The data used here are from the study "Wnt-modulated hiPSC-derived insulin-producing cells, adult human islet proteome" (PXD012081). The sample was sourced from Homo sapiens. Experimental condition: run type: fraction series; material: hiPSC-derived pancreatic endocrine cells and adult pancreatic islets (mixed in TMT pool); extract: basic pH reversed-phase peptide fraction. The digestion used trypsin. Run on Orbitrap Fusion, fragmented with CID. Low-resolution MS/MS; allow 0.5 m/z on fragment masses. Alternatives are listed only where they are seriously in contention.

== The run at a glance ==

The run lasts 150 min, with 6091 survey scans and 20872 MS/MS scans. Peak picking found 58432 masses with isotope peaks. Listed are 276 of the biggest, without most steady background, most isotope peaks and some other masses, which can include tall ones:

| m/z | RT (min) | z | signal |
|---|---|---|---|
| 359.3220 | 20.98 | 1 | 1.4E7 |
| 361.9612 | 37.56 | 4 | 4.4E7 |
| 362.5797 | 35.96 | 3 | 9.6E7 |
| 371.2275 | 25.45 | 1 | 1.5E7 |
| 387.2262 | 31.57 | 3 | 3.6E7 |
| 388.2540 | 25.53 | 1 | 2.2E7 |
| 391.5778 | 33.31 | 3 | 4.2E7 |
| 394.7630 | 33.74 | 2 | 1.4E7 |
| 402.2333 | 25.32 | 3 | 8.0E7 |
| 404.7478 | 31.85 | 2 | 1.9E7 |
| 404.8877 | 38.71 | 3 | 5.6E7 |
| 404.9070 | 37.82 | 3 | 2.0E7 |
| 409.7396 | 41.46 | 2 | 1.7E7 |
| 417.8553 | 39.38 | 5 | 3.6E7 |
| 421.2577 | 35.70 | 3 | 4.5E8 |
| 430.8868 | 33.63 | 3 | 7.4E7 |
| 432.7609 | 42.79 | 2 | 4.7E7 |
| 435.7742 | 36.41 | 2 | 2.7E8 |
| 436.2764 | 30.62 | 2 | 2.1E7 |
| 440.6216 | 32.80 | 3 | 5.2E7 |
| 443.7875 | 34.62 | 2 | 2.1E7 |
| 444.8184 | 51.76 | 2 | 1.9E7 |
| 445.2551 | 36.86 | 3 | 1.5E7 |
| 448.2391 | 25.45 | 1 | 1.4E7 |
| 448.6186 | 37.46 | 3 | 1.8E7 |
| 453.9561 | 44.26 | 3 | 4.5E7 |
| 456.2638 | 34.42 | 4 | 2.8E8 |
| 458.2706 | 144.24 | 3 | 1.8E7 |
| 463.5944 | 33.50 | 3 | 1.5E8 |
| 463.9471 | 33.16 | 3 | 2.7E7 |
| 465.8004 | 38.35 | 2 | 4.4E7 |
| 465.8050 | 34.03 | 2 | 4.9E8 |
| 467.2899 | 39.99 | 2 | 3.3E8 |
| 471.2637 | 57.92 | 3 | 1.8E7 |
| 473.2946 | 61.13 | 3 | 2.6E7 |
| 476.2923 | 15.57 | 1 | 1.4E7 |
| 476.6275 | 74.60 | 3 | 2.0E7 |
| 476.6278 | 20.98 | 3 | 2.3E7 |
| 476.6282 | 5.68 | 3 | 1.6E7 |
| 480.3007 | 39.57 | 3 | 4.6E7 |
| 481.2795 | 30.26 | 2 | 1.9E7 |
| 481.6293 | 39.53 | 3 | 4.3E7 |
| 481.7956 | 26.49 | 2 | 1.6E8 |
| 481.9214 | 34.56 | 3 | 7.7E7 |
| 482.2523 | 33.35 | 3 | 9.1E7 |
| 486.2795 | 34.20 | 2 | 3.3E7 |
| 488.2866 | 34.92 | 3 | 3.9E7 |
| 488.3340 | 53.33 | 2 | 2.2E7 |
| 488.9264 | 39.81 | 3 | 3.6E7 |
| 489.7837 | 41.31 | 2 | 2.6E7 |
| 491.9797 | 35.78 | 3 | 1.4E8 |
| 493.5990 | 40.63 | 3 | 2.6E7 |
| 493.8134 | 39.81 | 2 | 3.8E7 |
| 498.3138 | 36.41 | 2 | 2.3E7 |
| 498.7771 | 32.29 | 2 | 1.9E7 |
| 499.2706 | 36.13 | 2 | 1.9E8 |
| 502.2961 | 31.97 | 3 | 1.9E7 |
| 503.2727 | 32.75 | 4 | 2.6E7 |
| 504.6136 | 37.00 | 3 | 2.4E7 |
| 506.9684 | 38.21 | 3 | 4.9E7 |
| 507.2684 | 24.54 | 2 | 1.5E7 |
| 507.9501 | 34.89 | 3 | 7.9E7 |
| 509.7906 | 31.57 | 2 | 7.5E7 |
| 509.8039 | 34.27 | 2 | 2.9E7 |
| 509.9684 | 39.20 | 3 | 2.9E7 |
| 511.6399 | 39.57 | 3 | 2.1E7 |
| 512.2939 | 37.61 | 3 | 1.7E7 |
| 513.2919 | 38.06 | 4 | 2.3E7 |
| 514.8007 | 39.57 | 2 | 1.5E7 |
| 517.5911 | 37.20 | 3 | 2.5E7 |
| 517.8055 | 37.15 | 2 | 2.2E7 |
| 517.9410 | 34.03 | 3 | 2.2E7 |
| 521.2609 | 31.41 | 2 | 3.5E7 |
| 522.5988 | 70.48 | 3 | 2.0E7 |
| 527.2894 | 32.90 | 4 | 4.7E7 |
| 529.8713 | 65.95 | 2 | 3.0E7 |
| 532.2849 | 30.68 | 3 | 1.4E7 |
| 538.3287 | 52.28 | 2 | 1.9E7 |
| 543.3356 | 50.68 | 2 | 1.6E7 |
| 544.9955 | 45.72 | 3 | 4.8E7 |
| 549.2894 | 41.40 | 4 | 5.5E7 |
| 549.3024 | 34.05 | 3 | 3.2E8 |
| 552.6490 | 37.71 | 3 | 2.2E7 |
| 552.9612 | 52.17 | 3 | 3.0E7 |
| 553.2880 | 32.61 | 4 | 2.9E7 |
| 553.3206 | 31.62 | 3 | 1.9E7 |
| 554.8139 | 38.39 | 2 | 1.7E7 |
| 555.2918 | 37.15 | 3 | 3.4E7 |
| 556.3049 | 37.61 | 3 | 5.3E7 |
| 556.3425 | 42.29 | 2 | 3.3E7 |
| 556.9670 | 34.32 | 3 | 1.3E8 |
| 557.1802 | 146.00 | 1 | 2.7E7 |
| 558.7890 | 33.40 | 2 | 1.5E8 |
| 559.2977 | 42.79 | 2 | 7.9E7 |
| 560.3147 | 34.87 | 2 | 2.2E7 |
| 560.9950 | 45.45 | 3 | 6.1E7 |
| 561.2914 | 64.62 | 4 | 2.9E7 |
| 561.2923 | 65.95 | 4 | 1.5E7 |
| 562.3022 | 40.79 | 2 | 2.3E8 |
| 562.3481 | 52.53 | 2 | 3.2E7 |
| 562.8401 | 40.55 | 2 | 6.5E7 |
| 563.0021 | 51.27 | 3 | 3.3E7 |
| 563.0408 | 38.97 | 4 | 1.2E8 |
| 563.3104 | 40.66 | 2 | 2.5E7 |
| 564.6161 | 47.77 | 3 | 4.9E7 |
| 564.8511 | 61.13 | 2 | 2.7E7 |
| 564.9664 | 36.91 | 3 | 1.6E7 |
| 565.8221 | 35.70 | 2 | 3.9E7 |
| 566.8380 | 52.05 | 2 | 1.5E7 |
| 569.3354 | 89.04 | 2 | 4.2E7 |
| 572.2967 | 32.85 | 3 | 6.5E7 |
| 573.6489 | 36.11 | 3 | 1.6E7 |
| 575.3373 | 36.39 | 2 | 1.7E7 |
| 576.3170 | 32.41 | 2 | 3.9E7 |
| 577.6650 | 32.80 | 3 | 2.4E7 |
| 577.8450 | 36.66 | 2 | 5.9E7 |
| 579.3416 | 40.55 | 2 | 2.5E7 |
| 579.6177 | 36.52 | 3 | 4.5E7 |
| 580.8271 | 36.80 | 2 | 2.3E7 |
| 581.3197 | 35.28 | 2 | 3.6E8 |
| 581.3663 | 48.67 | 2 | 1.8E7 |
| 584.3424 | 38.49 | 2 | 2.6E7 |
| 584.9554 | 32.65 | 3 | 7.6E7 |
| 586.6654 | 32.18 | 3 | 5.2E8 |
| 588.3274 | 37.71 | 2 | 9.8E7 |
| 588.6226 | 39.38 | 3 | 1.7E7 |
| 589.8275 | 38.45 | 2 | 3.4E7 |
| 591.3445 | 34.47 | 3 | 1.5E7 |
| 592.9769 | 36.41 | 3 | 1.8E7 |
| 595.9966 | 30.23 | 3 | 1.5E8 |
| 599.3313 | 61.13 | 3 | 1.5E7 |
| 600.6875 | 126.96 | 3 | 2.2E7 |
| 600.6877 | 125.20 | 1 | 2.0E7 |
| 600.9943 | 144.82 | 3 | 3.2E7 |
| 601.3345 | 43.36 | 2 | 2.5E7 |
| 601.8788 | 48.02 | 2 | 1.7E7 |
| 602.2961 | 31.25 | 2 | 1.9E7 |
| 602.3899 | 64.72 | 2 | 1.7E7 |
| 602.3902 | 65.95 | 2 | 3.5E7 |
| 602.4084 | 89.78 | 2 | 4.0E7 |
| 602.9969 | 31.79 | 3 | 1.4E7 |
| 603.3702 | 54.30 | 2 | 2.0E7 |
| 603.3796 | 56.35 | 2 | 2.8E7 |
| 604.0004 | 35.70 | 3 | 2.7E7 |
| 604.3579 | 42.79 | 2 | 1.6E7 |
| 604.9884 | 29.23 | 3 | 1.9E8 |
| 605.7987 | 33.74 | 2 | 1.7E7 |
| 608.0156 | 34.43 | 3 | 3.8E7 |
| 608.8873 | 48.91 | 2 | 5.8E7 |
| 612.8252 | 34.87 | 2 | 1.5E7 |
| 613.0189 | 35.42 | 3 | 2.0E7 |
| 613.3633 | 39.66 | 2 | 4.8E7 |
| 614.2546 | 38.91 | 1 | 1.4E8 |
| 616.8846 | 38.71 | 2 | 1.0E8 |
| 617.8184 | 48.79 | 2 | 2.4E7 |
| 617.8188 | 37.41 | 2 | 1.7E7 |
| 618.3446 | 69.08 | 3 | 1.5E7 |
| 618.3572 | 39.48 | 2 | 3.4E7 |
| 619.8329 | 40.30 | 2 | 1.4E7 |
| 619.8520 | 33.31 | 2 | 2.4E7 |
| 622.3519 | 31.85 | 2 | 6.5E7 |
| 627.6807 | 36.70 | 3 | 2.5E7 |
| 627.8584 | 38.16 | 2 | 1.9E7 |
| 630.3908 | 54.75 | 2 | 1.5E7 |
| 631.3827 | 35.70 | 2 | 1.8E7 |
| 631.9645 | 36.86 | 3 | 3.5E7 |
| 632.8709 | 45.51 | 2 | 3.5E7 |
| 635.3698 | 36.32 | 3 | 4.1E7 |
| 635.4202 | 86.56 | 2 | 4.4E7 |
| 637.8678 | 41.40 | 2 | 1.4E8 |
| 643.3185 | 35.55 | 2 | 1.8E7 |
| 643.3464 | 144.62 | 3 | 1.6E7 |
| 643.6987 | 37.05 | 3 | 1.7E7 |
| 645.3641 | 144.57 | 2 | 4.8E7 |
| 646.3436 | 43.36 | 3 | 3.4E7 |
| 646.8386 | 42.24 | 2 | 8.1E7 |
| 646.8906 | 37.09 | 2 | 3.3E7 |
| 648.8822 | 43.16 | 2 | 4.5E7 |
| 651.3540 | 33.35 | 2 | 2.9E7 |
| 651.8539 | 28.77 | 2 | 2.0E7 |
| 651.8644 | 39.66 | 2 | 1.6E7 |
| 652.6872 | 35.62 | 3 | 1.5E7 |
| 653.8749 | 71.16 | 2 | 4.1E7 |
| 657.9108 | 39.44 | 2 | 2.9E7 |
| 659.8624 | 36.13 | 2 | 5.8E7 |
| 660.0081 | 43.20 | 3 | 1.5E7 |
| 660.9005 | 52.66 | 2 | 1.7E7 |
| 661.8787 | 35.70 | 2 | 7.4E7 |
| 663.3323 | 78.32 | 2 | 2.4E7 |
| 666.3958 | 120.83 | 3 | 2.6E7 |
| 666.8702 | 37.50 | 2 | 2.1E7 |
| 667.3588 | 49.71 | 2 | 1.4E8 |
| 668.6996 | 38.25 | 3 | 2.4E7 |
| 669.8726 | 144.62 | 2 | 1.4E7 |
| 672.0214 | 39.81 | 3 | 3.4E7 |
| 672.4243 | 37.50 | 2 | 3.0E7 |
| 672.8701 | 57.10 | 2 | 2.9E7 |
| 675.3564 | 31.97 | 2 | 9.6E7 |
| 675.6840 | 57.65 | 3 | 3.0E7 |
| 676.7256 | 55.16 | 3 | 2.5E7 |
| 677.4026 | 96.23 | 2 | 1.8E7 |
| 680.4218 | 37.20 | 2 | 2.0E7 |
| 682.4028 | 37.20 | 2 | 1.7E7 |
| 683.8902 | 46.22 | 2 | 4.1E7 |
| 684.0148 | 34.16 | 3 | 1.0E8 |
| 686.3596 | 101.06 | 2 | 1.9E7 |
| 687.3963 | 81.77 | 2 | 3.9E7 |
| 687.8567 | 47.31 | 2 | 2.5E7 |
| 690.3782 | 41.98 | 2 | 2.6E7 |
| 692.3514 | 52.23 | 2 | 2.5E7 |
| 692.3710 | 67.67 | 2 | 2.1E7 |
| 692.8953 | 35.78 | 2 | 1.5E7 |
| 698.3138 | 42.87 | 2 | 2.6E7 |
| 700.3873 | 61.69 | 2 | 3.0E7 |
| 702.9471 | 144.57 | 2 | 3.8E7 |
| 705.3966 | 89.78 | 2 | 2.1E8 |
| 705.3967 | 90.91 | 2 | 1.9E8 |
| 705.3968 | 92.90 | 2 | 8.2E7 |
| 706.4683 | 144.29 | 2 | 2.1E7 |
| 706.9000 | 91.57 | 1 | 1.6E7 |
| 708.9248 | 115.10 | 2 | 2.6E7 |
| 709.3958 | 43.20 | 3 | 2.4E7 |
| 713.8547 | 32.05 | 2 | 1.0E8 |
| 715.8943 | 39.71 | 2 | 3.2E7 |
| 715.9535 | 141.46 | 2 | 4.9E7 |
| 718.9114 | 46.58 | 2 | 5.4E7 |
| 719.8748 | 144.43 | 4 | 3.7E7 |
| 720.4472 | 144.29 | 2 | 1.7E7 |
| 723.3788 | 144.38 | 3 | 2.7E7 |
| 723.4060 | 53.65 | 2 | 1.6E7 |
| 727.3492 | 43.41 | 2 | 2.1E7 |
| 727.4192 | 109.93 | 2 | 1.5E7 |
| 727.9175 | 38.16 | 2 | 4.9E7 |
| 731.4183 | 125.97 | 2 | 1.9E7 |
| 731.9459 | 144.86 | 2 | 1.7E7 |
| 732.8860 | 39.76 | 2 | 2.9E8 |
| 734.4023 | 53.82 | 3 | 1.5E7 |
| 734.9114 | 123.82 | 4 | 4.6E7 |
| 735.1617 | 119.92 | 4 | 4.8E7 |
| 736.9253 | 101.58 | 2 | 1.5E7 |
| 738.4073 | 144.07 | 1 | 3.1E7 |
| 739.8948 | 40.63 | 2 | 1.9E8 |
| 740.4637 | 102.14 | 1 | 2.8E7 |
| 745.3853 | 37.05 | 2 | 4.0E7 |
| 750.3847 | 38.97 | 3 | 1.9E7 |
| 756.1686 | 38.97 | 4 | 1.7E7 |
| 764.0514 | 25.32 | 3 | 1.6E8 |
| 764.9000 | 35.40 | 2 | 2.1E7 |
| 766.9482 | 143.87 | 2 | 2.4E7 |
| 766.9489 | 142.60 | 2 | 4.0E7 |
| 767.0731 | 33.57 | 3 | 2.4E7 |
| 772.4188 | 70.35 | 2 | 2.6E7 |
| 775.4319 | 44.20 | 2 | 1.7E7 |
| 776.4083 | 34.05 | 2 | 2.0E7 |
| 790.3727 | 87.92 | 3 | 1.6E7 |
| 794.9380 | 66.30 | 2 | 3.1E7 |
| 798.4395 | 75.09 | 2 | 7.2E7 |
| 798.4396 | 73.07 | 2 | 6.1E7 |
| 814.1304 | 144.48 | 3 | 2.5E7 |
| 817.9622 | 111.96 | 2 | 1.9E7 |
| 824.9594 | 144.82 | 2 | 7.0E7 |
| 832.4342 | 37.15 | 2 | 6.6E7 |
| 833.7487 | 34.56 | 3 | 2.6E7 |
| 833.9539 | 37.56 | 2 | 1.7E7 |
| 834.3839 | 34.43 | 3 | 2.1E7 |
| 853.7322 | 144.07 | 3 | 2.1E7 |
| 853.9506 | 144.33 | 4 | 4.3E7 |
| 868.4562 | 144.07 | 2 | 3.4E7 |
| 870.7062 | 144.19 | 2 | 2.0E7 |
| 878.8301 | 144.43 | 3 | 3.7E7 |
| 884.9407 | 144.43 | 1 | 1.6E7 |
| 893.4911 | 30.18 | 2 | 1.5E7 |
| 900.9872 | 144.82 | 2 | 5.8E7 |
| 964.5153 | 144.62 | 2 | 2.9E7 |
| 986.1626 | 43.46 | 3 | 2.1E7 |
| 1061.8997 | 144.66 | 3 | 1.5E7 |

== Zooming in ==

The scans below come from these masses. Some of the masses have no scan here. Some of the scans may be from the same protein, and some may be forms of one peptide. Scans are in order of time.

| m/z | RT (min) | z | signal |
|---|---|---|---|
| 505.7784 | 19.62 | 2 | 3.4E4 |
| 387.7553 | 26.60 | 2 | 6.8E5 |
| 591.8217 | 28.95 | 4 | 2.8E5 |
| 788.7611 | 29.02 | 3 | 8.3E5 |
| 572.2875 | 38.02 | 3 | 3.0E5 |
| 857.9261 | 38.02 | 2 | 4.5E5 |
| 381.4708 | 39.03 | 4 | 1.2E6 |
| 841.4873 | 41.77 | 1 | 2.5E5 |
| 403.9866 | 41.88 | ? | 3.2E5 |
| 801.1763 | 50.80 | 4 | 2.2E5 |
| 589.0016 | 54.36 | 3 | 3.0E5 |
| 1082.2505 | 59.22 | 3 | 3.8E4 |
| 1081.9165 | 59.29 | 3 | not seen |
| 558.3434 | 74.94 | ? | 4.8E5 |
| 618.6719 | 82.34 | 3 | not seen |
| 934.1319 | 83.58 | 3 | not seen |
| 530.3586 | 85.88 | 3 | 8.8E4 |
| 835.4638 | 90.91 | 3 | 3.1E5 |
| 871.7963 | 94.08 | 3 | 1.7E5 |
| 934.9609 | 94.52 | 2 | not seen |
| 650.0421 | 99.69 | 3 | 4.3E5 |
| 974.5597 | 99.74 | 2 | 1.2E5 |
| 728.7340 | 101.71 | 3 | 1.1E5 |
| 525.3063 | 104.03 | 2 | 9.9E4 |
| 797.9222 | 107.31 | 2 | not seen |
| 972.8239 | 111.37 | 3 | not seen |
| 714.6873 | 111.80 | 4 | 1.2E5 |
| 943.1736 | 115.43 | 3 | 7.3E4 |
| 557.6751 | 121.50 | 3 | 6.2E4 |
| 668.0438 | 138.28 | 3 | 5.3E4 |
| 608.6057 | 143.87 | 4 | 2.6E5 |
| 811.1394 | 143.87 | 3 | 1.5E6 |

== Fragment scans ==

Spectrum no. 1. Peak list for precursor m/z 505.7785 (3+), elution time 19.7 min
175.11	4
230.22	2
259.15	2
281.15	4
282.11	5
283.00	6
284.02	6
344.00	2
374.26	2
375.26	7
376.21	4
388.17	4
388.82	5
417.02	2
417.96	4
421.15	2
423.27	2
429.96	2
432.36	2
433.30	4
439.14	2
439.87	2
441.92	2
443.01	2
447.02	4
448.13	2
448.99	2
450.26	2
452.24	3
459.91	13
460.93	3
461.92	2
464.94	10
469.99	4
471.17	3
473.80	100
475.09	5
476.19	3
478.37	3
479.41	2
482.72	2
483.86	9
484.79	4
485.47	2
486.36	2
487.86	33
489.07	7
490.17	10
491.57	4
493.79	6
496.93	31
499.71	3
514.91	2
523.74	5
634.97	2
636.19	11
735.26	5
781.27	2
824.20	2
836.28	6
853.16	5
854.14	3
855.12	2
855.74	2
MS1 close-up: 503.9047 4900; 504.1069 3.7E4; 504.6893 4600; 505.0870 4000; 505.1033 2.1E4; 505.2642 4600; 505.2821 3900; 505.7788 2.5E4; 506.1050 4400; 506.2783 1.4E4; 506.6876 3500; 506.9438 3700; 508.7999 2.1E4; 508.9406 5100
Shortlist: none found

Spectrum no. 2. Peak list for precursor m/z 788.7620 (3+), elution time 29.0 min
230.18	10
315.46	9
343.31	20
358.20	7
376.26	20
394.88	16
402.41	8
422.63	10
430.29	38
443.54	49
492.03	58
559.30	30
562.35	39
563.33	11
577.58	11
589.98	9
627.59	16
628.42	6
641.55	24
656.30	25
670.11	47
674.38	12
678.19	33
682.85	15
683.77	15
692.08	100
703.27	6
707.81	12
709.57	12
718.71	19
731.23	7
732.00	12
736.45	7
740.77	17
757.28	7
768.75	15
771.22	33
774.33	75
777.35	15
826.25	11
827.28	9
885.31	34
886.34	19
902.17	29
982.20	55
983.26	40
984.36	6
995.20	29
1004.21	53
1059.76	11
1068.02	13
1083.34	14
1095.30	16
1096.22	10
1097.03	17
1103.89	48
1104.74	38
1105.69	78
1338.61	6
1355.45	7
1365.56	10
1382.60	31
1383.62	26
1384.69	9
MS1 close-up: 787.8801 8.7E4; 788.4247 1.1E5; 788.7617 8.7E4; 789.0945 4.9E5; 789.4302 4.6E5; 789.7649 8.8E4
Shortlist:
* [TMT6plex]-QGANSRPVNQTPPPEGEK[TMT6plex] (confidence 99%)
Protein: Tumor necrosis factor receptor superfamily member 16 (NGFR, P08138)
Interpreted peaks: b11^2 at 692.08, y7 at 982.20, y17^2 at 1004.21, y7 M+1 at 983.26, y3 at 562.35, y6 at 885.31, b11 at 1382.60, b17^2 or y17-H2O^2 at 995.20, b15^2 at 902.17, b11 M+1 at 1383.62, b10^2 at 641.55, y1 at 376.26, y6 M+1 at 886.34, b12^2 at 740.77, y5^2 at 394.88, b11-H2O^2 at 682.85, y8 at 1083.34, b9^2 at 577.58, y3 M+1 at 563.33, b6-NH3 at 826.25, b6^2 at 422.63, b12-H2O^2 at 731.23

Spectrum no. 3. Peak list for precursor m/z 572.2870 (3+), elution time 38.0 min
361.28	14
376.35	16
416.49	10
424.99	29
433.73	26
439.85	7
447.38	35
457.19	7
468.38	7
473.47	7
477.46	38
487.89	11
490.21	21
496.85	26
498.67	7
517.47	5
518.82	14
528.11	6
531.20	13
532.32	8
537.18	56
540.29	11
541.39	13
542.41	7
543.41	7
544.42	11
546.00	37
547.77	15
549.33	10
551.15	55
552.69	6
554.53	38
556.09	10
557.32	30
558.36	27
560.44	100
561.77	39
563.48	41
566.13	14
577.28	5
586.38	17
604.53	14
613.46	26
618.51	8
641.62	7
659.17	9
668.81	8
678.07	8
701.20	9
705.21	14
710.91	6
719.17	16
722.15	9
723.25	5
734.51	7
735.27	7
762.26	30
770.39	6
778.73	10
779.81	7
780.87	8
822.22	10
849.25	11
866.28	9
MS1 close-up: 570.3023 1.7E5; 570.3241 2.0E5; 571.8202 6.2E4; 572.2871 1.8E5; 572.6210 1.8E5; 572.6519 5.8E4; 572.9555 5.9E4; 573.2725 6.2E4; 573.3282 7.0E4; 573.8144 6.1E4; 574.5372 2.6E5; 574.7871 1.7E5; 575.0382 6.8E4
Shortlist:
* [TMT6plex]-DSVSTFSGQSESVR (confidence 99%)
Protein: GATOR2 complex protein WDR24 (WDR24, Q96S15)
Interpreted peaks: b7^2 at 477.46, y7 at 762.26, b10^2 at 613.46, b8-H2O^2 at 496.85, y4 at 490.21, y6 at 705.21, b3 at 531.20, y8 at 849.25, y10^2 at 549.33, b6 at 866.28, y9^2 at 498.67, y5 at 577.28

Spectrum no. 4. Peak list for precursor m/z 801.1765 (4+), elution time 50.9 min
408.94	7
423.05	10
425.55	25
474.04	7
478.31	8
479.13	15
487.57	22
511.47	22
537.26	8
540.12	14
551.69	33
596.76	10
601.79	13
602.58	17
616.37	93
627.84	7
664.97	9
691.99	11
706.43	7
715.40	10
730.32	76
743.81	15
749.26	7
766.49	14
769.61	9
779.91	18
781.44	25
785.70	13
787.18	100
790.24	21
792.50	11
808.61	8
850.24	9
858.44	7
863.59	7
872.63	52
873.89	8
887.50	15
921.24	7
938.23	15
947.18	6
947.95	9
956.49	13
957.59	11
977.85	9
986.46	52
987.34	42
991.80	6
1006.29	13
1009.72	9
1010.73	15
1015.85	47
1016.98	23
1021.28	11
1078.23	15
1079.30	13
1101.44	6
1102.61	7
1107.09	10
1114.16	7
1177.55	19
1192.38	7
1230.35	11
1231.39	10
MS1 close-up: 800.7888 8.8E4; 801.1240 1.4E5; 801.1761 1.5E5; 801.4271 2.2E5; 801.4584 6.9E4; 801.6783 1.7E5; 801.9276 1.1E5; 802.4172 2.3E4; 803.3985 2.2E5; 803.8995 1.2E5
Shortlist:
* [TMT6plex]-K[TMT6plex]QEEQEPTGEEPAVLGGDK[TMT6plex]ESTR (confidence 99%)
Protein: DNA oxidative demethylase ALKBH2 (ALKBH2, Q6NS38)
Interpreted peaks: y20^3 at 787.18, y12^2 at 730.32, b11^2 or y22^3 at 872.63, y17^2 at 986.46, b5^2 at 551.69, b4^2 at 487.57, y7^2 at 511.47, b18^2 at 1177.55, y19^3 or b9^2 at 743.81, y15^2 at 887.50, y16^2 at 938.23, b13^2 or b4-NH3 at 956.49, b14^2 at 1006.29, b2 at 715.40, b3^2 at 423.05, b11-H2O^2 at 863.59, b12^2 at 921.24, b5 at 1101.44

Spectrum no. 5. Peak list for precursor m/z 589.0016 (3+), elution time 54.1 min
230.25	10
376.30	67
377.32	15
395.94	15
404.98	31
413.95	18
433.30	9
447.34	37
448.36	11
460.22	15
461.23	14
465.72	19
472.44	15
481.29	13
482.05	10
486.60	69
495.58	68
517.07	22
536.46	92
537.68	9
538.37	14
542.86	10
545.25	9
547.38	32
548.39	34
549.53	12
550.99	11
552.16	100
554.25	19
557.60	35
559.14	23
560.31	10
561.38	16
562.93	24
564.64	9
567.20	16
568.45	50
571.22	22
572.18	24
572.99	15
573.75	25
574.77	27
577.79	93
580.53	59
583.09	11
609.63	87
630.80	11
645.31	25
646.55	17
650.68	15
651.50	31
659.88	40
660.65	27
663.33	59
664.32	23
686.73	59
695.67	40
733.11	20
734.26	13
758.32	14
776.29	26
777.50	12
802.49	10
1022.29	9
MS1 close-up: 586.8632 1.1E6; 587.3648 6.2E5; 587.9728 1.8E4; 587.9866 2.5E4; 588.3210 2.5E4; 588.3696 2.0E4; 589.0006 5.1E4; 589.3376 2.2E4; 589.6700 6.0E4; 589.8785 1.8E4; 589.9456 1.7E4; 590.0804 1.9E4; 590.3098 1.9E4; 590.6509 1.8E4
Shortlist:
* [TMT6plex]-SHLGTTYLDTAK[TMT6plex] (confidence 99%)
Protein: Integrator complex subunit 6 (INTS6, Q9UL03)
Interpreted peaks: b8^2 at 552.16, b9^2 at 609.63, b7^2 at 495.58, y1 at 376.30, y4 at 663.33, b10^2 at 659.88, b11^2 at 695.67, y2 at 447.34, y3 at 548.39, b6-H2O^2 at 404.98, y4 M+1 at 664.32, b6^2 at 413.95, y1 M+1 at 377.32, y3 M+1 at 549.53, parent-H2O^3 at 583.09, y2 M+1 at 448.36, b8-H2O^2 at 542.86

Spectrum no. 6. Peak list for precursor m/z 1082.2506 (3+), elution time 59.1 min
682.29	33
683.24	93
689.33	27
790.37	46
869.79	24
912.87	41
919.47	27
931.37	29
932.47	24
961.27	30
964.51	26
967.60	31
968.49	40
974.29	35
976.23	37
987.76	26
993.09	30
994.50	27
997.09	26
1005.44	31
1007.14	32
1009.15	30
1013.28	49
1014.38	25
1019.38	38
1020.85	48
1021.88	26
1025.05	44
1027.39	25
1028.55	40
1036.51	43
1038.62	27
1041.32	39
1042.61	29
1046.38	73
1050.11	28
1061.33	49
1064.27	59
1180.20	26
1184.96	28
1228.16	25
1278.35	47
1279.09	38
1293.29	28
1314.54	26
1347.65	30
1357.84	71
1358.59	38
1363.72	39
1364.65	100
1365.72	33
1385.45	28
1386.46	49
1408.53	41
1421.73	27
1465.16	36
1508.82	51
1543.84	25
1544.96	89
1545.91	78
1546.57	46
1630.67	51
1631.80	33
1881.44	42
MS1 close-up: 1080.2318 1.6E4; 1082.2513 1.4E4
Shortlist:
* [TMT6plex]-SLTSATSTSN[Deamidated]IQSSASQPPRPQQGQVK[TMT6plex] (confidence 20%)
* [TMT6plex]-SLTSATSTSNIQSSASQPPRPQQGQVK[TMT6plex] as its M+1 isotope (confidence 20%)
* [TMT6plex]-SLTSATSTSNIQSSASQPPRPQQ[Deamidated]GQVK[TMT6plex] (confidence 10%)
* [TMT6plex]-SLTSATSTSNIQSSASQPPRPQ[Deamidated]QGQVK[TMT6plex] (confidence 10%)
Protein: Nucleosome-remodeling factor subunit BPTF (BPTF, Q12830), if the peptide is right
Interpreted peaks (best match): y24^2 at 1357.84, b13 at 1508.82, y7 at 1013.28, b6 at 790.37, y15^2 at 912.87, y25^2 at 1408.53, y10 at 1363.72, y22^2 at 1279.09, y26^2 at 1465.16, b23^2 at 1293.29, b25^2 at 1385.45, y20^2 at 1184.96, b5 at 689.33, b19^2 at 1038.62, b12 at 1421.73, y23^2 at 1314.54, y21^2 at 1228.16, y7 M+1 at 1014.38

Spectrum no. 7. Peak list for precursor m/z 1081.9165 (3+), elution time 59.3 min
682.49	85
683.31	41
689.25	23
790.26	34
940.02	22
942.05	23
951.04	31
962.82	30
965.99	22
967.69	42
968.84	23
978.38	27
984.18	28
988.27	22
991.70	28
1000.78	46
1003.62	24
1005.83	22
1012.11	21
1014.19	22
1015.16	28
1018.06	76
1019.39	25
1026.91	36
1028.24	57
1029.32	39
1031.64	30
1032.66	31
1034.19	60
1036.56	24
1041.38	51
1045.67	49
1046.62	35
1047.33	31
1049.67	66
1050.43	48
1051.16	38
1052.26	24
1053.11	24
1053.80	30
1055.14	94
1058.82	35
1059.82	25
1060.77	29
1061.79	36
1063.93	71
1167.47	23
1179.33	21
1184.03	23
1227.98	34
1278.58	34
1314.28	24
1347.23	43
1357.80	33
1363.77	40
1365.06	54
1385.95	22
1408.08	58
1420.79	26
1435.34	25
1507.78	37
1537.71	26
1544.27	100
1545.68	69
Shortlist:
* [TMT6plex]-SLTSATSTSNIQSSASQPPRPQQGQVK[TMT6plex] (confidence 90%)
Protein: Nucleosome-remodeling factor subunit BPTF (BPTF, Q12830)
Interpreted peaks: y25^2 at 1408.08, y10 at 1363.77, b13 at 1507.78, y21^2 at 1227.98, y22^2 at 1278.58, b8 at 978.38, b12 at 1420.79, y20^2 at 1184.03, b5 or y17^3 at 689.25

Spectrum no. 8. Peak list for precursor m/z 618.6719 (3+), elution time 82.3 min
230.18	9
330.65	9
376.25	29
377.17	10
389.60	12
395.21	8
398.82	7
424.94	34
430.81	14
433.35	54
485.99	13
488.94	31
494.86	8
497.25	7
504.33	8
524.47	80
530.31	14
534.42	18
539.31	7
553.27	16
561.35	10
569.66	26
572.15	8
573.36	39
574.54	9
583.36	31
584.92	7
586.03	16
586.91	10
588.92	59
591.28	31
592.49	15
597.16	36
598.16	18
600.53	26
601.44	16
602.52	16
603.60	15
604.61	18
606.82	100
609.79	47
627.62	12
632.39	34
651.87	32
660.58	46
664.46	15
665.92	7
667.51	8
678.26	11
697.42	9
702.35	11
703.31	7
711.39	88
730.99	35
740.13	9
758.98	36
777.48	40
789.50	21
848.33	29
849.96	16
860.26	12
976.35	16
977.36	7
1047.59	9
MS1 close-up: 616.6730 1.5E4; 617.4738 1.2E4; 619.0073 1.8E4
Shortlist:
* [TMT6plex]-GYDVIAQAQ[Deamidated]SGTGK[TMT6plex] (confidence 95%)
* [TMT6plex]-GYDVIAQ[Deamidated]AQSGTGK[TMT6plex] (confidence 5%)
Too few site-determining ions to place the modification firmly.
Protein: Eukaryotic initiation factor 4A-I (EIF4A1, P60842) (or a close relative)
Interpreted peaks (best match): b12^2 at 711.39, b8^2 at 524.47, b9^2 at 588.92, y2 at 433.35, b5 at 777.48, b13-H2O^2 at 730.99, b10^2 at 632.39, b11-H2O^2 at 651.87, y4 at 591.28, b7^2 at 488.94, y1 at 376.25, b6 at 848.33, y6-H2O at 789.50, y3 at 534.42, b7 at 976.35, b4 at 664.46, y5 at 678.26, y1 M+1 at 377.17, b13^2 at 740.13, b8 at 1047.59, y8-H2O^2 at 494.86, b7 M+1 at 977.36, y9^2 at 539.31

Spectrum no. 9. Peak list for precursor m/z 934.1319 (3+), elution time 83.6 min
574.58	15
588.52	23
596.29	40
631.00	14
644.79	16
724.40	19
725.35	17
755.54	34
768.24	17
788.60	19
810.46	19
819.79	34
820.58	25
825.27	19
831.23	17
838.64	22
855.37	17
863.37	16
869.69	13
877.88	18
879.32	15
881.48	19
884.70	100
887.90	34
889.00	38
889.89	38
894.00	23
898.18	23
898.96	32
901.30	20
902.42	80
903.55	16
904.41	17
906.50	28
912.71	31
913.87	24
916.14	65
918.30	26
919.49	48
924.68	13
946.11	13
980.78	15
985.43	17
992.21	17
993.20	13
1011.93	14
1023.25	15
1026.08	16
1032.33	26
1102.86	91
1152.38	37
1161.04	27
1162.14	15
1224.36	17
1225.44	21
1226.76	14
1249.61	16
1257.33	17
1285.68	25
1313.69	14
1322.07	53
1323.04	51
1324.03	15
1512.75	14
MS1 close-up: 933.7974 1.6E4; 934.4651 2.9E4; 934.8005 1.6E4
Shortlist:
* [TMT6plex]-K[TMT6plex]VSQNC[Carbamidomethyl]IC[Carbamidomethyl]SIENMENVSSSR (confidence 99%)
Protein: RUN domain-containing protein 3B (RUNDC3B, Q96NL0)
Interpreted peaks: y10 at 1152.38, b3-H2O at 755.54, b6^2 at 588.52, b10^2 at 825.27, b7^2 at 644.79, b17^2 at 1226.76, b19^2 at 1313.69, b13^2 at 1011.93, y13 at 1512.75

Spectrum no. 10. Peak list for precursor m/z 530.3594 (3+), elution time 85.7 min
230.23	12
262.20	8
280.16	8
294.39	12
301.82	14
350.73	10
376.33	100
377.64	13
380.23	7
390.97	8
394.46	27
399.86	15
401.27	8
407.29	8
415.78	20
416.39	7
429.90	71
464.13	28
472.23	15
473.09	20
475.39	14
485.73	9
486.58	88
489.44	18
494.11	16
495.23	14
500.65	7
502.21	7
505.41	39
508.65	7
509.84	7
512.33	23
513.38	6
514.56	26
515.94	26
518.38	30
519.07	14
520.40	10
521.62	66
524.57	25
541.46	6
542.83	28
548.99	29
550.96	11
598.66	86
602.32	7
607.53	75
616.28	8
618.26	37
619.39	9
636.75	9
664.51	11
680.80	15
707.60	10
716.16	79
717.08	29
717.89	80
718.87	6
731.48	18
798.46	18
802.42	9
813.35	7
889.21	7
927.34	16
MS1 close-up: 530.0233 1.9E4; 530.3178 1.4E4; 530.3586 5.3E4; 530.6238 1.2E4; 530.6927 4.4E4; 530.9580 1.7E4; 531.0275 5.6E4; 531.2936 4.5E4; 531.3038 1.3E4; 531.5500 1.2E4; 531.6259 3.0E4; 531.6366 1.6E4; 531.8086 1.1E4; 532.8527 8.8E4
Shortlist:
* [TMT6plex]-K[TMT6plex]ISAIIEK[TMT6plex] (confidence 99%)
Protein: Protein Red (IK, Q13123)
Interpreted peaks: y1 at 376.33, b5^2 at 486.58, b7-H2O^2 at 598.66, b7^2 at 607.53, b4^2 at 429.90, y2 at 505.41, y3 at 618.26, b6^2 at 542.83, b3^2 at 394.46, parent-H2O^3 at 524.57, y4 at 731.48, b1^2 at 294.39, b2^2 at 350.73, y5 at 802.42, y3 M+1 at 619.39, y7^2 at 502.21

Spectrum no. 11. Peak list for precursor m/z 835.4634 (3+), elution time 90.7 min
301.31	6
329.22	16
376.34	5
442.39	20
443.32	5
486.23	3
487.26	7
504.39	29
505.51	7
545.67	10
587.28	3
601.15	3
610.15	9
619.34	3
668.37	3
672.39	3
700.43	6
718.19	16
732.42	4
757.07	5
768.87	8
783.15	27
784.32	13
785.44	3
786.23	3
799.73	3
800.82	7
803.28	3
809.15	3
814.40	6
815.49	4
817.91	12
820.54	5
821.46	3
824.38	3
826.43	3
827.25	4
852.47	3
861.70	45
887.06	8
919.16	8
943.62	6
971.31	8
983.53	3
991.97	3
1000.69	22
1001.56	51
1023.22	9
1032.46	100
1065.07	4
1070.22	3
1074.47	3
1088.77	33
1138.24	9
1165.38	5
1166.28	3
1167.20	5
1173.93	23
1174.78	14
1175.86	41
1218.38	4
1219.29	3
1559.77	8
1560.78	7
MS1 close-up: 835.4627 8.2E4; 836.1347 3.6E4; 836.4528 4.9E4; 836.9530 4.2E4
Shortlist:
* [TMT6plex]-VIPEDASESEEK[TMT6plex]LDQK[TMT6plex] (confidence 99%)
Protein: Activity-dependent neuroprotector homeobox protein (ADNP, Q9H2P0)
Interpreted peaks: y14^2 at 1032.46, y11^2 at 861.70, y15^2 at 1088.77, y2 at 504.39, b2 at 442.39, b1 at 329.22, y8^2 at 718.19, y5^2 at 545.67, y14-H2O^2 at 1023.22, y6^2 at 610.15, b12^2 at 887.06, y12^2 at 919.16, y2 M+1 at 505.51, y2-NH3 at 487.26, b13^2 at 943.62, a1 at 301.31, b2 M+1 at 443.32, y1 at 376.34, y4 at 732.42, b15^2 at 1065.07, y3 at 619.34, y13^2 at 983.53, b4 at 668.37

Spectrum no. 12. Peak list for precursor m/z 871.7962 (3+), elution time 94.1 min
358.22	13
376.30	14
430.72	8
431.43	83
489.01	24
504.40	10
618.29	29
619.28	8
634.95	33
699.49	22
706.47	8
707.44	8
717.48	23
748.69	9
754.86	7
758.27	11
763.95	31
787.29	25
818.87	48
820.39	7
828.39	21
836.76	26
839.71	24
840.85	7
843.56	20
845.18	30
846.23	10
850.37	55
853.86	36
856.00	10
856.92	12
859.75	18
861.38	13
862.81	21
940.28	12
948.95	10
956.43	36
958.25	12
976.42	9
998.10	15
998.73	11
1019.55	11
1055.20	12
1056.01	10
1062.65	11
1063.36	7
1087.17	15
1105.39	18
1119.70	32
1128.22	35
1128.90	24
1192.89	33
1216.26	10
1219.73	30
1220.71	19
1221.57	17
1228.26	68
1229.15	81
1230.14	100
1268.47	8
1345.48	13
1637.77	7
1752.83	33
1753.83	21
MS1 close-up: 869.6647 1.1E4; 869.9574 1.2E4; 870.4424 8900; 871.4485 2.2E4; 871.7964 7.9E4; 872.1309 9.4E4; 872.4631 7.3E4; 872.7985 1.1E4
Shortlist:
* [TMT6plex]-QMEVQLEEEYEDK[TMT6plex]QK[TMT6plex] (confidence 99%)
Protein: Unconventional myosin-XVIIIa (MYO18A, Q92614)
Interpreted peaks: y3^2 at 431.43, y14^2 at 1128.22, b12 at 1752.83, y6^2 at 634.95, b14^2 at 1119.70, y8^2 at 763.95, b5 at 845.18, b3 at 618.29, y4^2 or b2 at 489.01, b4 at 717.48, y7^2 at 699.49, b12 M+1 at 1753.83, y9^2 or b5-NH3 at 828.39, y3-H2O at 843.56, y1 at 376.30, y3 at 861.38, b9 at 1345.48, b1 at 358.22, y12^2 at 998.73, b5 M+1 at 846.23, y11^2 at 948.95, y2 at 504.40, y4 at 976.42, b3 M+1 at 619.28, y6 at 1268.47, y13^2 at 1063.36, y9-NH3^2 at 820.39, b11 at 1637.77

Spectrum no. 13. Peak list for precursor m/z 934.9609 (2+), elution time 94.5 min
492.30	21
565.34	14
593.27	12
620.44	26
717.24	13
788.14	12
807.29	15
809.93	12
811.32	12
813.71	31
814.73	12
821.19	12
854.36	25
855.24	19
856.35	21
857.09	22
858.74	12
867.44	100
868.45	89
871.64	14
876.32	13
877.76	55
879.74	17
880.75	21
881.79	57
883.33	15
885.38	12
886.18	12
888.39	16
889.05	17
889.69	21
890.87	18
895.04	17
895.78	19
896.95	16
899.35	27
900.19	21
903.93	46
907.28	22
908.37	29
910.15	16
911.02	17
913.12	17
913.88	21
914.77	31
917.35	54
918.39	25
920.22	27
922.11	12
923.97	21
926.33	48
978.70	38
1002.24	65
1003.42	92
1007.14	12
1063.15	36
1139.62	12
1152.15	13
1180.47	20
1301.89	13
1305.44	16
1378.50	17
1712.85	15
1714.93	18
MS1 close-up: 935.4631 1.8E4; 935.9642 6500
Shortlist:
* [TMT6plex]-FDTMYDGPSYSK[TMT6plex] (confidence 90%)
Protein: Neurabin-1 (PPP1R9A, Q9ULJ8)
Interpreted peaks: y6 at 867.44, b6 at 1002.24, parent-H2O^2 at 926.33, b2 at 492.30, a3 at 565.34, b3 at 593.27

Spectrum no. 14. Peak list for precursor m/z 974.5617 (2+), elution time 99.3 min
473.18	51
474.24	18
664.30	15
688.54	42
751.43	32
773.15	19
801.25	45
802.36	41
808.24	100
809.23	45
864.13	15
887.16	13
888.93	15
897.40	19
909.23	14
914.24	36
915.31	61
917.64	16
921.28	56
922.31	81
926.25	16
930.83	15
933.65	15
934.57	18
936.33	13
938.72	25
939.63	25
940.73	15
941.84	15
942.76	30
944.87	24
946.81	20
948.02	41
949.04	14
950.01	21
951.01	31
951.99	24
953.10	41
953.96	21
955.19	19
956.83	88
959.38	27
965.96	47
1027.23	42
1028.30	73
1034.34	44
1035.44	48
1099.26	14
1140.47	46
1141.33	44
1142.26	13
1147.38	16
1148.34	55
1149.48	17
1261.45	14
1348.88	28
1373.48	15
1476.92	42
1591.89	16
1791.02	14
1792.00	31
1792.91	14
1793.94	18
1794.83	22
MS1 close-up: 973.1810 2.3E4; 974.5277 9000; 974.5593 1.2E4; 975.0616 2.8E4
Shortlist:
* [TMT6plex]-QDQSIILLGSSGSGK[TMT6plex] (confidence 99%)
Protein: Unconventional myosin-XVIIIa (MYO18A, Q92614)
Interpreted peaks: y7 at 808.24, y8 at 921.28, b2 at 473.18, b8 at 1140.47, b5 at 801.25, y7 M+1 at 809.23, y9 at 1034.34, b7 at 1027.23, b6 at 914.24, y6 at 751.43, b6-NH3 at 897.40, a5 at 773.15, b2 M+1 at 474.24, y10 at 1147.38, y5 at 664.30

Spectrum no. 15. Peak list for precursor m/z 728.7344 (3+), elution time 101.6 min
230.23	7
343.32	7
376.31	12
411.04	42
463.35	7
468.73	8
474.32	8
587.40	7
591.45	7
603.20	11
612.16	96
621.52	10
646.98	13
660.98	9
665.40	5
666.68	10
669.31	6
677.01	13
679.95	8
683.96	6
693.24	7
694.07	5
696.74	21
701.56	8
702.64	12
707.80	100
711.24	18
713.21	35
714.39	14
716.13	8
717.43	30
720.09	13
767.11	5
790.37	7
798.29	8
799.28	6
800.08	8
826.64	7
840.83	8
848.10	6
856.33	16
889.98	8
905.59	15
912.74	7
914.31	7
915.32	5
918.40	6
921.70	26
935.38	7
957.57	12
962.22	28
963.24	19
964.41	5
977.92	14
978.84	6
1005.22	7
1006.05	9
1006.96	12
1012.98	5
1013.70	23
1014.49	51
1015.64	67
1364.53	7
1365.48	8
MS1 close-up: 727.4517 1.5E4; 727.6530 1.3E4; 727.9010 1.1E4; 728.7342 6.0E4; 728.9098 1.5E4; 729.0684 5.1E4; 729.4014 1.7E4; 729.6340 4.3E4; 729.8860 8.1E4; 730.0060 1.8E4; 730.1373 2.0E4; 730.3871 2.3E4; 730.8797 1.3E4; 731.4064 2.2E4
Shortlist:
* [TMT6plex]-LMIEMDGTEN[Deamidated]K[TMT6plex]SK[TMT6plex] (confidence 99%)
Protein: Alpha-enolase (ENO1, P06733)
Interpreted peaks: y7^2 at 612.16, y3^2 at 411.04, y12^2 at 921.70, y11^2 at 856.33, y1 at 376.31, b2 at 474.32, y10-H2O^2 at 790.37, b10 at 1364.53, b1 at 343.32, y2 at 463.35, b3 at 587.40, y8^2 at 669.31

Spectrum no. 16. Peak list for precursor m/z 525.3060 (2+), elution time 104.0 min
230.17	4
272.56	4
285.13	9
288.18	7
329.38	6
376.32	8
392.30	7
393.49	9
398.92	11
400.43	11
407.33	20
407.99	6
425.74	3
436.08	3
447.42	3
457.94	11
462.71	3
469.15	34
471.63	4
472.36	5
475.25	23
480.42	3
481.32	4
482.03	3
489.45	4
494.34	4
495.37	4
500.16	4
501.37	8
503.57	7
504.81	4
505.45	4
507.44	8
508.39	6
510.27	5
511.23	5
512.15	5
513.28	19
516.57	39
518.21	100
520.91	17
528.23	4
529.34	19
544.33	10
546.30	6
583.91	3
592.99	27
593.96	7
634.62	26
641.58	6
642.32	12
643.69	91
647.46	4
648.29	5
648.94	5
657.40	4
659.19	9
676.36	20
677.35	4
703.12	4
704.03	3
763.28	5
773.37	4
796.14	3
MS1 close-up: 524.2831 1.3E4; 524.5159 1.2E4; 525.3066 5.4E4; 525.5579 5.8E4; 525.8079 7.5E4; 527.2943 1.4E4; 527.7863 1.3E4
Shortlist: none found

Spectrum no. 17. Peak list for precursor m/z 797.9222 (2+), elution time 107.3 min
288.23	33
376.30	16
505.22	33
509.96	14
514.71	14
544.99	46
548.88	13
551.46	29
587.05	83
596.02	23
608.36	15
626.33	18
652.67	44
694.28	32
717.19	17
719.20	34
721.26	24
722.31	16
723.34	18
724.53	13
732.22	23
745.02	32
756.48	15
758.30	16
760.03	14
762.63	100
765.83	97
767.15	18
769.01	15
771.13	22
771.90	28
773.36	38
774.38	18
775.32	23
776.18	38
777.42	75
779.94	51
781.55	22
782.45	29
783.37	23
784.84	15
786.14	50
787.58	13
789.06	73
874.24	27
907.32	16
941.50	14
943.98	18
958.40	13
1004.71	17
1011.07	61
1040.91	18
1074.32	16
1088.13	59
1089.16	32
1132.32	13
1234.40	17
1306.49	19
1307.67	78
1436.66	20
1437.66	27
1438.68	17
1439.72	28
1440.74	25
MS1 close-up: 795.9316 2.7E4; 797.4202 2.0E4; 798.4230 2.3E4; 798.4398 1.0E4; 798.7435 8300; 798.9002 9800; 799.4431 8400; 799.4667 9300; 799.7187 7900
Shortlist:
* [TMT6plex]-MC[Carbamidomethyl]SLTFYSK[TMT6plex] (confidence 90%)
Protein: Zinc finger protein 384 (ZNF384, Q8TF68)
Interpreted peaks: parent-H2O^2 at 789.06, y4 at 773.36, y5 at 874.24, b4 at 721.26, y3 at 626.33, y4 M+1 at 774.38, y8 at 1234.40, y1 at 376.30, b3 at 608.36, y4-NH3 at 756.48, a6 at 941.50

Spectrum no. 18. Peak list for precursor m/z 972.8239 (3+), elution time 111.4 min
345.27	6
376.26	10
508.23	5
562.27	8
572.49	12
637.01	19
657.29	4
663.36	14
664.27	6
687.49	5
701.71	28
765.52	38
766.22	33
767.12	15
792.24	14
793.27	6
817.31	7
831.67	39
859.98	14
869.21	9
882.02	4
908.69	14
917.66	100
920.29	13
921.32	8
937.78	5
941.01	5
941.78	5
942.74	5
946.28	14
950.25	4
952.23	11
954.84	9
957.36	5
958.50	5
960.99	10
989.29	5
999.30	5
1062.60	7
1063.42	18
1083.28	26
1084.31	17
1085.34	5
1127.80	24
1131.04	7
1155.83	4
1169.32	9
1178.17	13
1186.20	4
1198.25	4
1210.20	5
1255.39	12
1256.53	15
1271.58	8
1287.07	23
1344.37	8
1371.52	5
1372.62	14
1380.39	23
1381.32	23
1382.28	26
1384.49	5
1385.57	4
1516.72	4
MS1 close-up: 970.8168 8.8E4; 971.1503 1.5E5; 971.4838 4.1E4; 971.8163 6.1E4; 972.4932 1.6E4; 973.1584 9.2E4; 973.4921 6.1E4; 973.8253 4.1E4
Shortlist:
* [TMT6plex]-DALQK[TMT6plex]EEEMEGDYQETWK[TMT6plex] (confidence 99%)
Protein: Elongin-A (ELOA, Q14241)
Interpreted peaks: b12^2 at 917.66, b10^2 at 831.67, b8^2 at 701.71, y6 at 1083.28, b15^2 at 1127.80, y17^2 at 1287.07, b7^2 at 637.01, b14^2 at 1063.42, y6 M+1 at 1084.31, y4 at 792.24, b11^2 at 859.98, y3 at 663.36, y5 at 920.29, b16^2 at 1178.17, b6^2 at 572.49, y8 at 1255.39, y13^2 at 952.23, y1 at 376.26, y5 M+1 at 921.32, y2 at 562.27, b17^2 at 1271.58, y3 M+1 at 664.27, y4 M+1 at 793.27, b1 at 345.27, y13-H2O^2 at 942.74, y9 at 1384.49, y7 at 1198.25, b4 at 657.29, y9 M+1 at 1385.57

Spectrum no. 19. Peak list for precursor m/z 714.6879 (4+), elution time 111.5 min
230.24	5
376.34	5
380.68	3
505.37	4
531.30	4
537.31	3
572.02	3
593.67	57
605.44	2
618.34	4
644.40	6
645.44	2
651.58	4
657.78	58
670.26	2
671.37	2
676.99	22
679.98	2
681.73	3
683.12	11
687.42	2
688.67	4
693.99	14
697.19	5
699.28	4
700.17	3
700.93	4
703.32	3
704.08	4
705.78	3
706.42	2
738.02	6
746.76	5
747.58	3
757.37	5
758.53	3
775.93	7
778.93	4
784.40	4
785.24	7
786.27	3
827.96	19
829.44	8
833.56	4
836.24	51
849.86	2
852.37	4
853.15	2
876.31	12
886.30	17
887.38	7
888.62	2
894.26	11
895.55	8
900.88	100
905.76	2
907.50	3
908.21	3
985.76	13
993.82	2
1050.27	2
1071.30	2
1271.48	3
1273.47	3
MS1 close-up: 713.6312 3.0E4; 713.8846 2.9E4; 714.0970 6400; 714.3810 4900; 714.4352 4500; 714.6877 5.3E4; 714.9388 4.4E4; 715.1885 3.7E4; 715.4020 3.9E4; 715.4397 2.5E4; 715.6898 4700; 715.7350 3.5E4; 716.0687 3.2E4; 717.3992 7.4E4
Shortlist:
* [TMT6plex]-ATEIIEPSK[TMT6plex]QDK[TMT6plex]PLIEK[TMT6plex] (confidence 99%)
Protein: Broad substrate specificity ATP-binding cassette transporter ABCG2 (ABCG2, Q9UNQ0)
Interpreted peaks: y11^3 at 657.78, y6^2 at 593.67, b11^2 at 836.24, b12^3 at 676.99, b6 at 886.30, y11^2 at 985.76, b6 M+1 at 887.38, b4 at 644.40, y1 at 376.34, b5 at 757.37, b3 at 531.30, y3 at 618.34, y2 at 505.37, b5 M+1 at 758.53, b4 M+1 at 645.44, y12^2 at 1050.27

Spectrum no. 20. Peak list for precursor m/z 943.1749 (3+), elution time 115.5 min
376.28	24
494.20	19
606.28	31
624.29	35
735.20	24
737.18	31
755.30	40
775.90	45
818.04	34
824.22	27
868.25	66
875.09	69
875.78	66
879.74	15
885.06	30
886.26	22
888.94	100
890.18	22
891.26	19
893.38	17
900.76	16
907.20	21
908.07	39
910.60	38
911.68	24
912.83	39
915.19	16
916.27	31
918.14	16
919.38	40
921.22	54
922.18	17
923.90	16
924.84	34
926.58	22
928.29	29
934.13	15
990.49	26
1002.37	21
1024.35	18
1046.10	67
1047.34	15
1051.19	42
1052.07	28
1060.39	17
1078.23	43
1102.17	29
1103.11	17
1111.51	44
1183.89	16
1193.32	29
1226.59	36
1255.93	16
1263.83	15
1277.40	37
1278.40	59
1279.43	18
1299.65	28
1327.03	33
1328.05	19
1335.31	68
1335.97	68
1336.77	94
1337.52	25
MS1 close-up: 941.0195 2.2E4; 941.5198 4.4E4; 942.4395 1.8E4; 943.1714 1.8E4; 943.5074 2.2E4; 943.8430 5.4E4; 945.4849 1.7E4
Shortlist:
* [TMT6plex]-AC[Carbamidomethyl]YLSINPQ[Deamidated]K[TMT6plex]DETLETEK[TMT6plex] (confidence 70%)
* [TMT6plex]-AC[Carbamidomethyl]YLSIN[Deamidated]PQK[TMT6plex]DETLETEK[TMT6plex] (confidence 25%)
Too few site-determining ions to place the modification firmly.
Protein: Alpha-centractin (ACTR1A, P61163)
Interpreted peaks (best match): y11^2 at 888.94, b11^2 at 875.09, y14^2 at 1046.10, y9^2 at 775.90, b15^2 at 1111.51, y7 at 1078.23, b7 at 1051.19, b9 at 1277.40, b17^2 at 1226.59, b10^2 at 818.04, b4 at 737.18, y3 at 606.28, y8 at 1193.32, b7 M+1 at 1052.07, b5 at 824.22, b13^2 at 990.49, y4 at 735.20, y1 at 376.28, y13^2 at 1002.37, y7-H2O at 1060.39, y16^2 at 1183.89, y17^2 at 1263.83

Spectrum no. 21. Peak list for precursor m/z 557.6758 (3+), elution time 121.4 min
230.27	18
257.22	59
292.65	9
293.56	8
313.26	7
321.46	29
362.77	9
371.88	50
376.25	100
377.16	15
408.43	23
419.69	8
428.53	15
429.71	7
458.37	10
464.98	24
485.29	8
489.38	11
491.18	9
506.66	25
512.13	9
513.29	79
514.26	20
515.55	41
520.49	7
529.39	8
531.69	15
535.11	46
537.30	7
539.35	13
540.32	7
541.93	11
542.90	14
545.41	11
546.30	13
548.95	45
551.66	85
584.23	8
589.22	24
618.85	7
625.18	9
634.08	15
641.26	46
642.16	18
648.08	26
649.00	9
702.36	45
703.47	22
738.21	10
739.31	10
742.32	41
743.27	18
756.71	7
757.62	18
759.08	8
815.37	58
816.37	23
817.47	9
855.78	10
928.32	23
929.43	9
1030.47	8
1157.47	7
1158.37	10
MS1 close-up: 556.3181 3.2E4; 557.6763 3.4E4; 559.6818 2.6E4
Shortlist:
* [TMT6plex]-K[TMT6plex]DNLTQHK[TMT6plex] (confidence 95%)
Protein: Zinc finger protein 134 (ZNF134, P52741)
Interpreted peaks: y1 at 376.25, parent-H2O^3 at 551.66, y2 at 513.29, y2^2 at 257.22, y4^2 at 371.88, y3 at 641.26, b2 at 702.36, b5^2 at 515.55, y4 at 742.32, b2 M+1 at 703.47, y2 M+1 at 514.26, y3 M+1 at 642.16, y4 M+1 at 743.27, y5^2 at 428.53, y1 M+1 at 377.16, y7^2 at 542.90, y6^2 at 485.29, b5 at 1030.47

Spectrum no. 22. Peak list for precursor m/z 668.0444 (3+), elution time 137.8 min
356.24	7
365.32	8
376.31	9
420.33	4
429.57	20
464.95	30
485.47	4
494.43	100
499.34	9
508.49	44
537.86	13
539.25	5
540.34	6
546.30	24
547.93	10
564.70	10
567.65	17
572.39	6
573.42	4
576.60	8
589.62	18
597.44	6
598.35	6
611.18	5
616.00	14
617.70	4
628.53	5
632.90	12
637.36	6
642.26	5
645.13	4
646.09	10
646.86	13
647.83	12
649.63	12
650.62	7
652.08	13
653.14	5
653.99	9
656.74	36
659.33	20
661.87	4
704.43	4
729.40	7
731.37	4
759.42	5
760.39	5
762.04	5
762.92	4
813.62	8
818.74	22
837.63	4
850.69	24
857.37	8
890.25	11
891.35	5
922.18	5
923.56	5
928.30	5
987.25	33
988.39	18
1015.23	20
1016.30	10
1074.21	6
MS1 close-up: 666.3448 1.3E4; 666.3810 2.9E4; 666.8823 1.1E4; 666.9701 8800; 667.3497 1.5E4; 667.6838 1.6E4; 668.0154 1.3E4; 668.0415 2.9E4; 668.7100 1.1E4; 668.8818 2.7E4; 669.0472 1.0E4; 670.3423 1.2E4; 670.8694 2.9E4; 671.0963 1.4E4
Shortlist:
* [TMT6plex]-VEGTLQASPPGYLTALR (confidence 99%)
Protein: Ectonucleoside triphosphate diphosphohydrolase 6 (ENTPD6, O75354)
Interpreted peaks: y9^2 at 494.43, b8^2 at 508.49, y9 at 987.25, b8 at 1015.23, y9 M+1 at 988.39, b4 at 616.00, y10^2 at 537.86, y8 at 890.25, b8 M+1 at 1016.30, b6 at 857.37, y12^2 at 637.36, y10 at 1074.21, b7 at 928.30, y8 M+1 at 891.35

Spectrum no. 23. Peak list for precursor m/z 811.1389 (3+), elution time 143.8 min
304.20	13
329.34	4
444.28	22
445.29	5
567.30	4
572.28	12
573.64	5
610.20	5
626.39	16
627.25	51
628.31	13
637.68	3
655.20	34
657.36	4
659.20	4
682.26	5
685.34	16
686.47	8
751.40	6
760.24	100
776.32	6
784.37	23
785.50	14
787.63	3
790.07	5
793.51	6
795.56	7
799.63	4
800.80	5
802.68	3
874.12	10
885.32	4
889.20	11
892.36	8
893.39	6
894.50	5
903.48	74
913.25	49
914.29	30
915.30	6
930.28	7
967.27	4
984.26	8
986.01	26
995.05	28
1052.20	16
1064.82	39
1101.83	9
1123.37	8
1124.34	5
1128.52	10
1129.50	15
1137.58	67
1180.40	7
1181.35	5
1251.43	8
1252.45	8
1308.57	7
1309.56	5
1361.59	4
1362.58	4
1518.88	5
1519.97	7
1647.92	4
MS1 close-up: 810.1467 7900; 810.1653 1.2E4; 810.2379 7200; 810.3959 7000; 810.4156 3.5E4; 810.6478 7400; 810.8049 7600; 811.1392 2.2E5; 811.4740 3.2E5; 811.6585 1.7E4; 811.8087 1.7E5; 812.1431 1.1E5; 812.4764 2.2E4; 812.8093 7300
Shortlist:
* [TMT6plex]-VDQLVEPLGPGLK[TMT6plex]PPEER (confidence 99%)
Protein: Trifunctional enzyme subunit alpha, mitochondrial (HADHA, P40939)
Interpreted peaks: y12^2 at 760.24, b13^2 at 903.48, y8-NH3 at 1137.58, y5 at 627.25, b6 at 913.25, b16^2 at 1064.82, y10^2 at 655.20, b6 M+1 at 914.29, y16^2 at 995.05, y16-NH3^2 or y16-H2O^2 at 986.01, b5 at 784.37, b2 at 444.28, y9^2 at 626.39, b4 at 685.34, y17^2 at 1052.20, b17^2 at 1129.50, b5 M+1 at 785.50, y2 at 304.20, y5 M+1 at 628.31, b3 at 572.28, y14^2 at 874.12, b8 at 1123.37, b4 M+1 at 686.47, y10 at 1308.57, y12 at 1518.88, y10 M+1 at 1309.56, b8 M+1 at 1124.34, b2 M+1 at 445.29, y5-NH3 at 610.20, y13 at 1647.92, b1 at 329.34

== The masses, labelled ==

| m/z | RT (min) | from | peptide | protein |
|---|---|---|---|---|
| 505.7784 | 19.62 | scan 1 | no label | - |
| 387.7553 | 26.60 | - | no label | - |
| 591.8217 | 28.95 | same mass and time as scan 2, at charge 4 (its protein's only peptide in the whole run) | [TMT6plex]-QGANSRPVNQTPPPEGEK[TMT6plex] | NGFR (rests on one peptide) |
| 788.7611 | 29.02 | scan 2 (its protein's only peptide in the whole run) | [TMT6plex]-QGANSRPVNQTPPPEGEK[TMT6plex] | NGFR (rests on one peptide) |
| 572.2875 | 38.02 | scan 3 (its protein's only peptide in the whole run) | [TMT6plex]-DSVSTFSGQSESVR | WDR24 (rests on one peptide) |
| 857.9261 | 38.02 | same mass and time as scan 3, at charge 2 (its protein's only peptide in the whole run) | [TMT6plex]-DSVSTFSGQSESVR | WDR24 (rests on one peptide) |
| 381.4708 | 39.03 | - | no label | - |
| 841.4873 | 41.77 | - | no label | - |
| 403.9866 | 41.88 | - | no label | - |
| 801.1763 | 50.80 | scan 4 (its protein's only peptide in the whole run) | [TMT6plex]-K[TMT6plex]QEEQEPTGEEPAVLGGDK[TMT6plex]ESTR | ALKBH2 (rests on one peptide) |
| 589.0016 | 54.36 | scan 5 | [TMT6plex]-SHLGTTYLDTAK[TMT6plex] | INTS6 |
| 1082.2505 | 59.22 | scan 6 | [TMT6plex]-SLTSATSTSN[Deamidated]IQSSASQPPRPQQGQVK[TMT6plex] (only a guess) | BPTF, if the peptide is right |
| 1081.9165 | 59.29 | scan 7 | [TMT6plex]-SLTSATSTSNIQSSASQPPRPQQGQVK[TMT6plex] | BPTF |
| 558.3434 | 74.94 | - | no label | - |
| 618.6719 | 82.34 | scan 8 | [TMT6plex]-GYDVIAQAQ[Deamidated]SGTGK[TMT6plex] (site uncertain) | EIF4A1 (or a close relative) |
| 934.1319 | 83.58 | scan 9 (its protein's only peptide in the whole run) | [TMT6plex]-K[TMT6plex]VSQNC[Carbamidomethyl]IC[Carbamidomethyl]SIENMENVSSSR | RUNDC3B (rests on one peptide) |
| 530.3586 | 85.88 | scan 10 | [TMT6plex]-K[TMT6plex]ISAIIEK[TMT6plex] | IK |
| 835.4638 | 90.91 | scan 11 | [TMT6plex]-VIPEDASESEEK[TMT6plex]LDQK[TMT6plex] | ADNP |
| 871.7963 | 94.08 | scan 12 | [TMT6plex]-QMEVQLEEEYEDK[TMT6plex]QK[TMT6plex] | MYO18A |
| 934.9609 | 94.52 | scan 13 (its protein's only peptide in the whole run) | [TMT6plex]-FDTMYDGPSYSK[TMT6plex] | PPP1R9A (rests on one peptide) |
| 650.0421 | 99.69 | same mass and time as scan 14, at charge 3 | [TMT6plex]-QDQSIILLGSSGSGK[TMT6plex] | MYO18A |
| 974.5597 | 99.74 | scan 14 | [TMT6plex]-QDQSIILLGSSGSGK[TMT6plex] | MYO18A |
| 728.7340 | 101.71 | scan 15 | [TMT6plex]-LMIEMDGTEN[Deamidated]K[TMT6plex]SK[TMT6plex] | ENO1 |
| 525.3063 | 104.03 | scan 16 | no label | - |
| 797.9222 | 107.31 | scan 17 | [TMT6plex]-MC[Carbamidomethyl]SLTFYSK[TMT6plex] | ZNF384 |
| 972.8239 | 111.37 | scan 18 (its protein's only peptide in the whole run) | [TMT6plex]-DALQK[TMT6plex]EEEMEGDYQETWK[TMT6plex] | ELOA (rests on one peptide) |
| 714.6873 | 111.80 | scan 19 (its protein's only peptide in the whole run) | [TMT6plex]-ATEIIEPSK[TMT6plex]QDK[TMT6plex]PLIEK[TMT6plex] | ABCG2 (rests on one peptide) |
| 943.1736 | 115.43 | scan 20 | [TMT6plex]-AC[Carbamidomethyl]YLSINPQ[Deamidated]K[TMT6plex]DETLETEK[TMT6plex] (site uncertain) | ACTR1A |
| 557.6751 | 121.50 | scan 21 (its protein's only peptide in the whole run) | [TMT6plex]-K[TMT6plex]DNLTQHK[TMT6plex] | ZNF134 (rests on one peptide) |
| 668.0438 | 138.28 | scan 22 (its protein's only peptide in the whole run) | [TMT6plex]-VEGTLQASPPGYLTALR | ENTPD6 (rests on one peptide) |
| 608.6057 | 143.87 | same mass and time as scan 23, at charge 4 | [TMT6plex]-VDQLVEPLGPGLK[TMT6plex]PPEER | HADHA |
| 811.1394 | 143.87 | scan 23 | [TMT6plex]-VDQLVEPLGPGLK[TMT6plex]PPEER | HADHA |

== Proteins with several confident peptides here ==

- Scans 12 and 14: 2 peptides of Unconventional myosin-XVIIIa (MYO18A, Q92614). These scans cover residues 490-504 and 1610-1624 of its 2054 residues.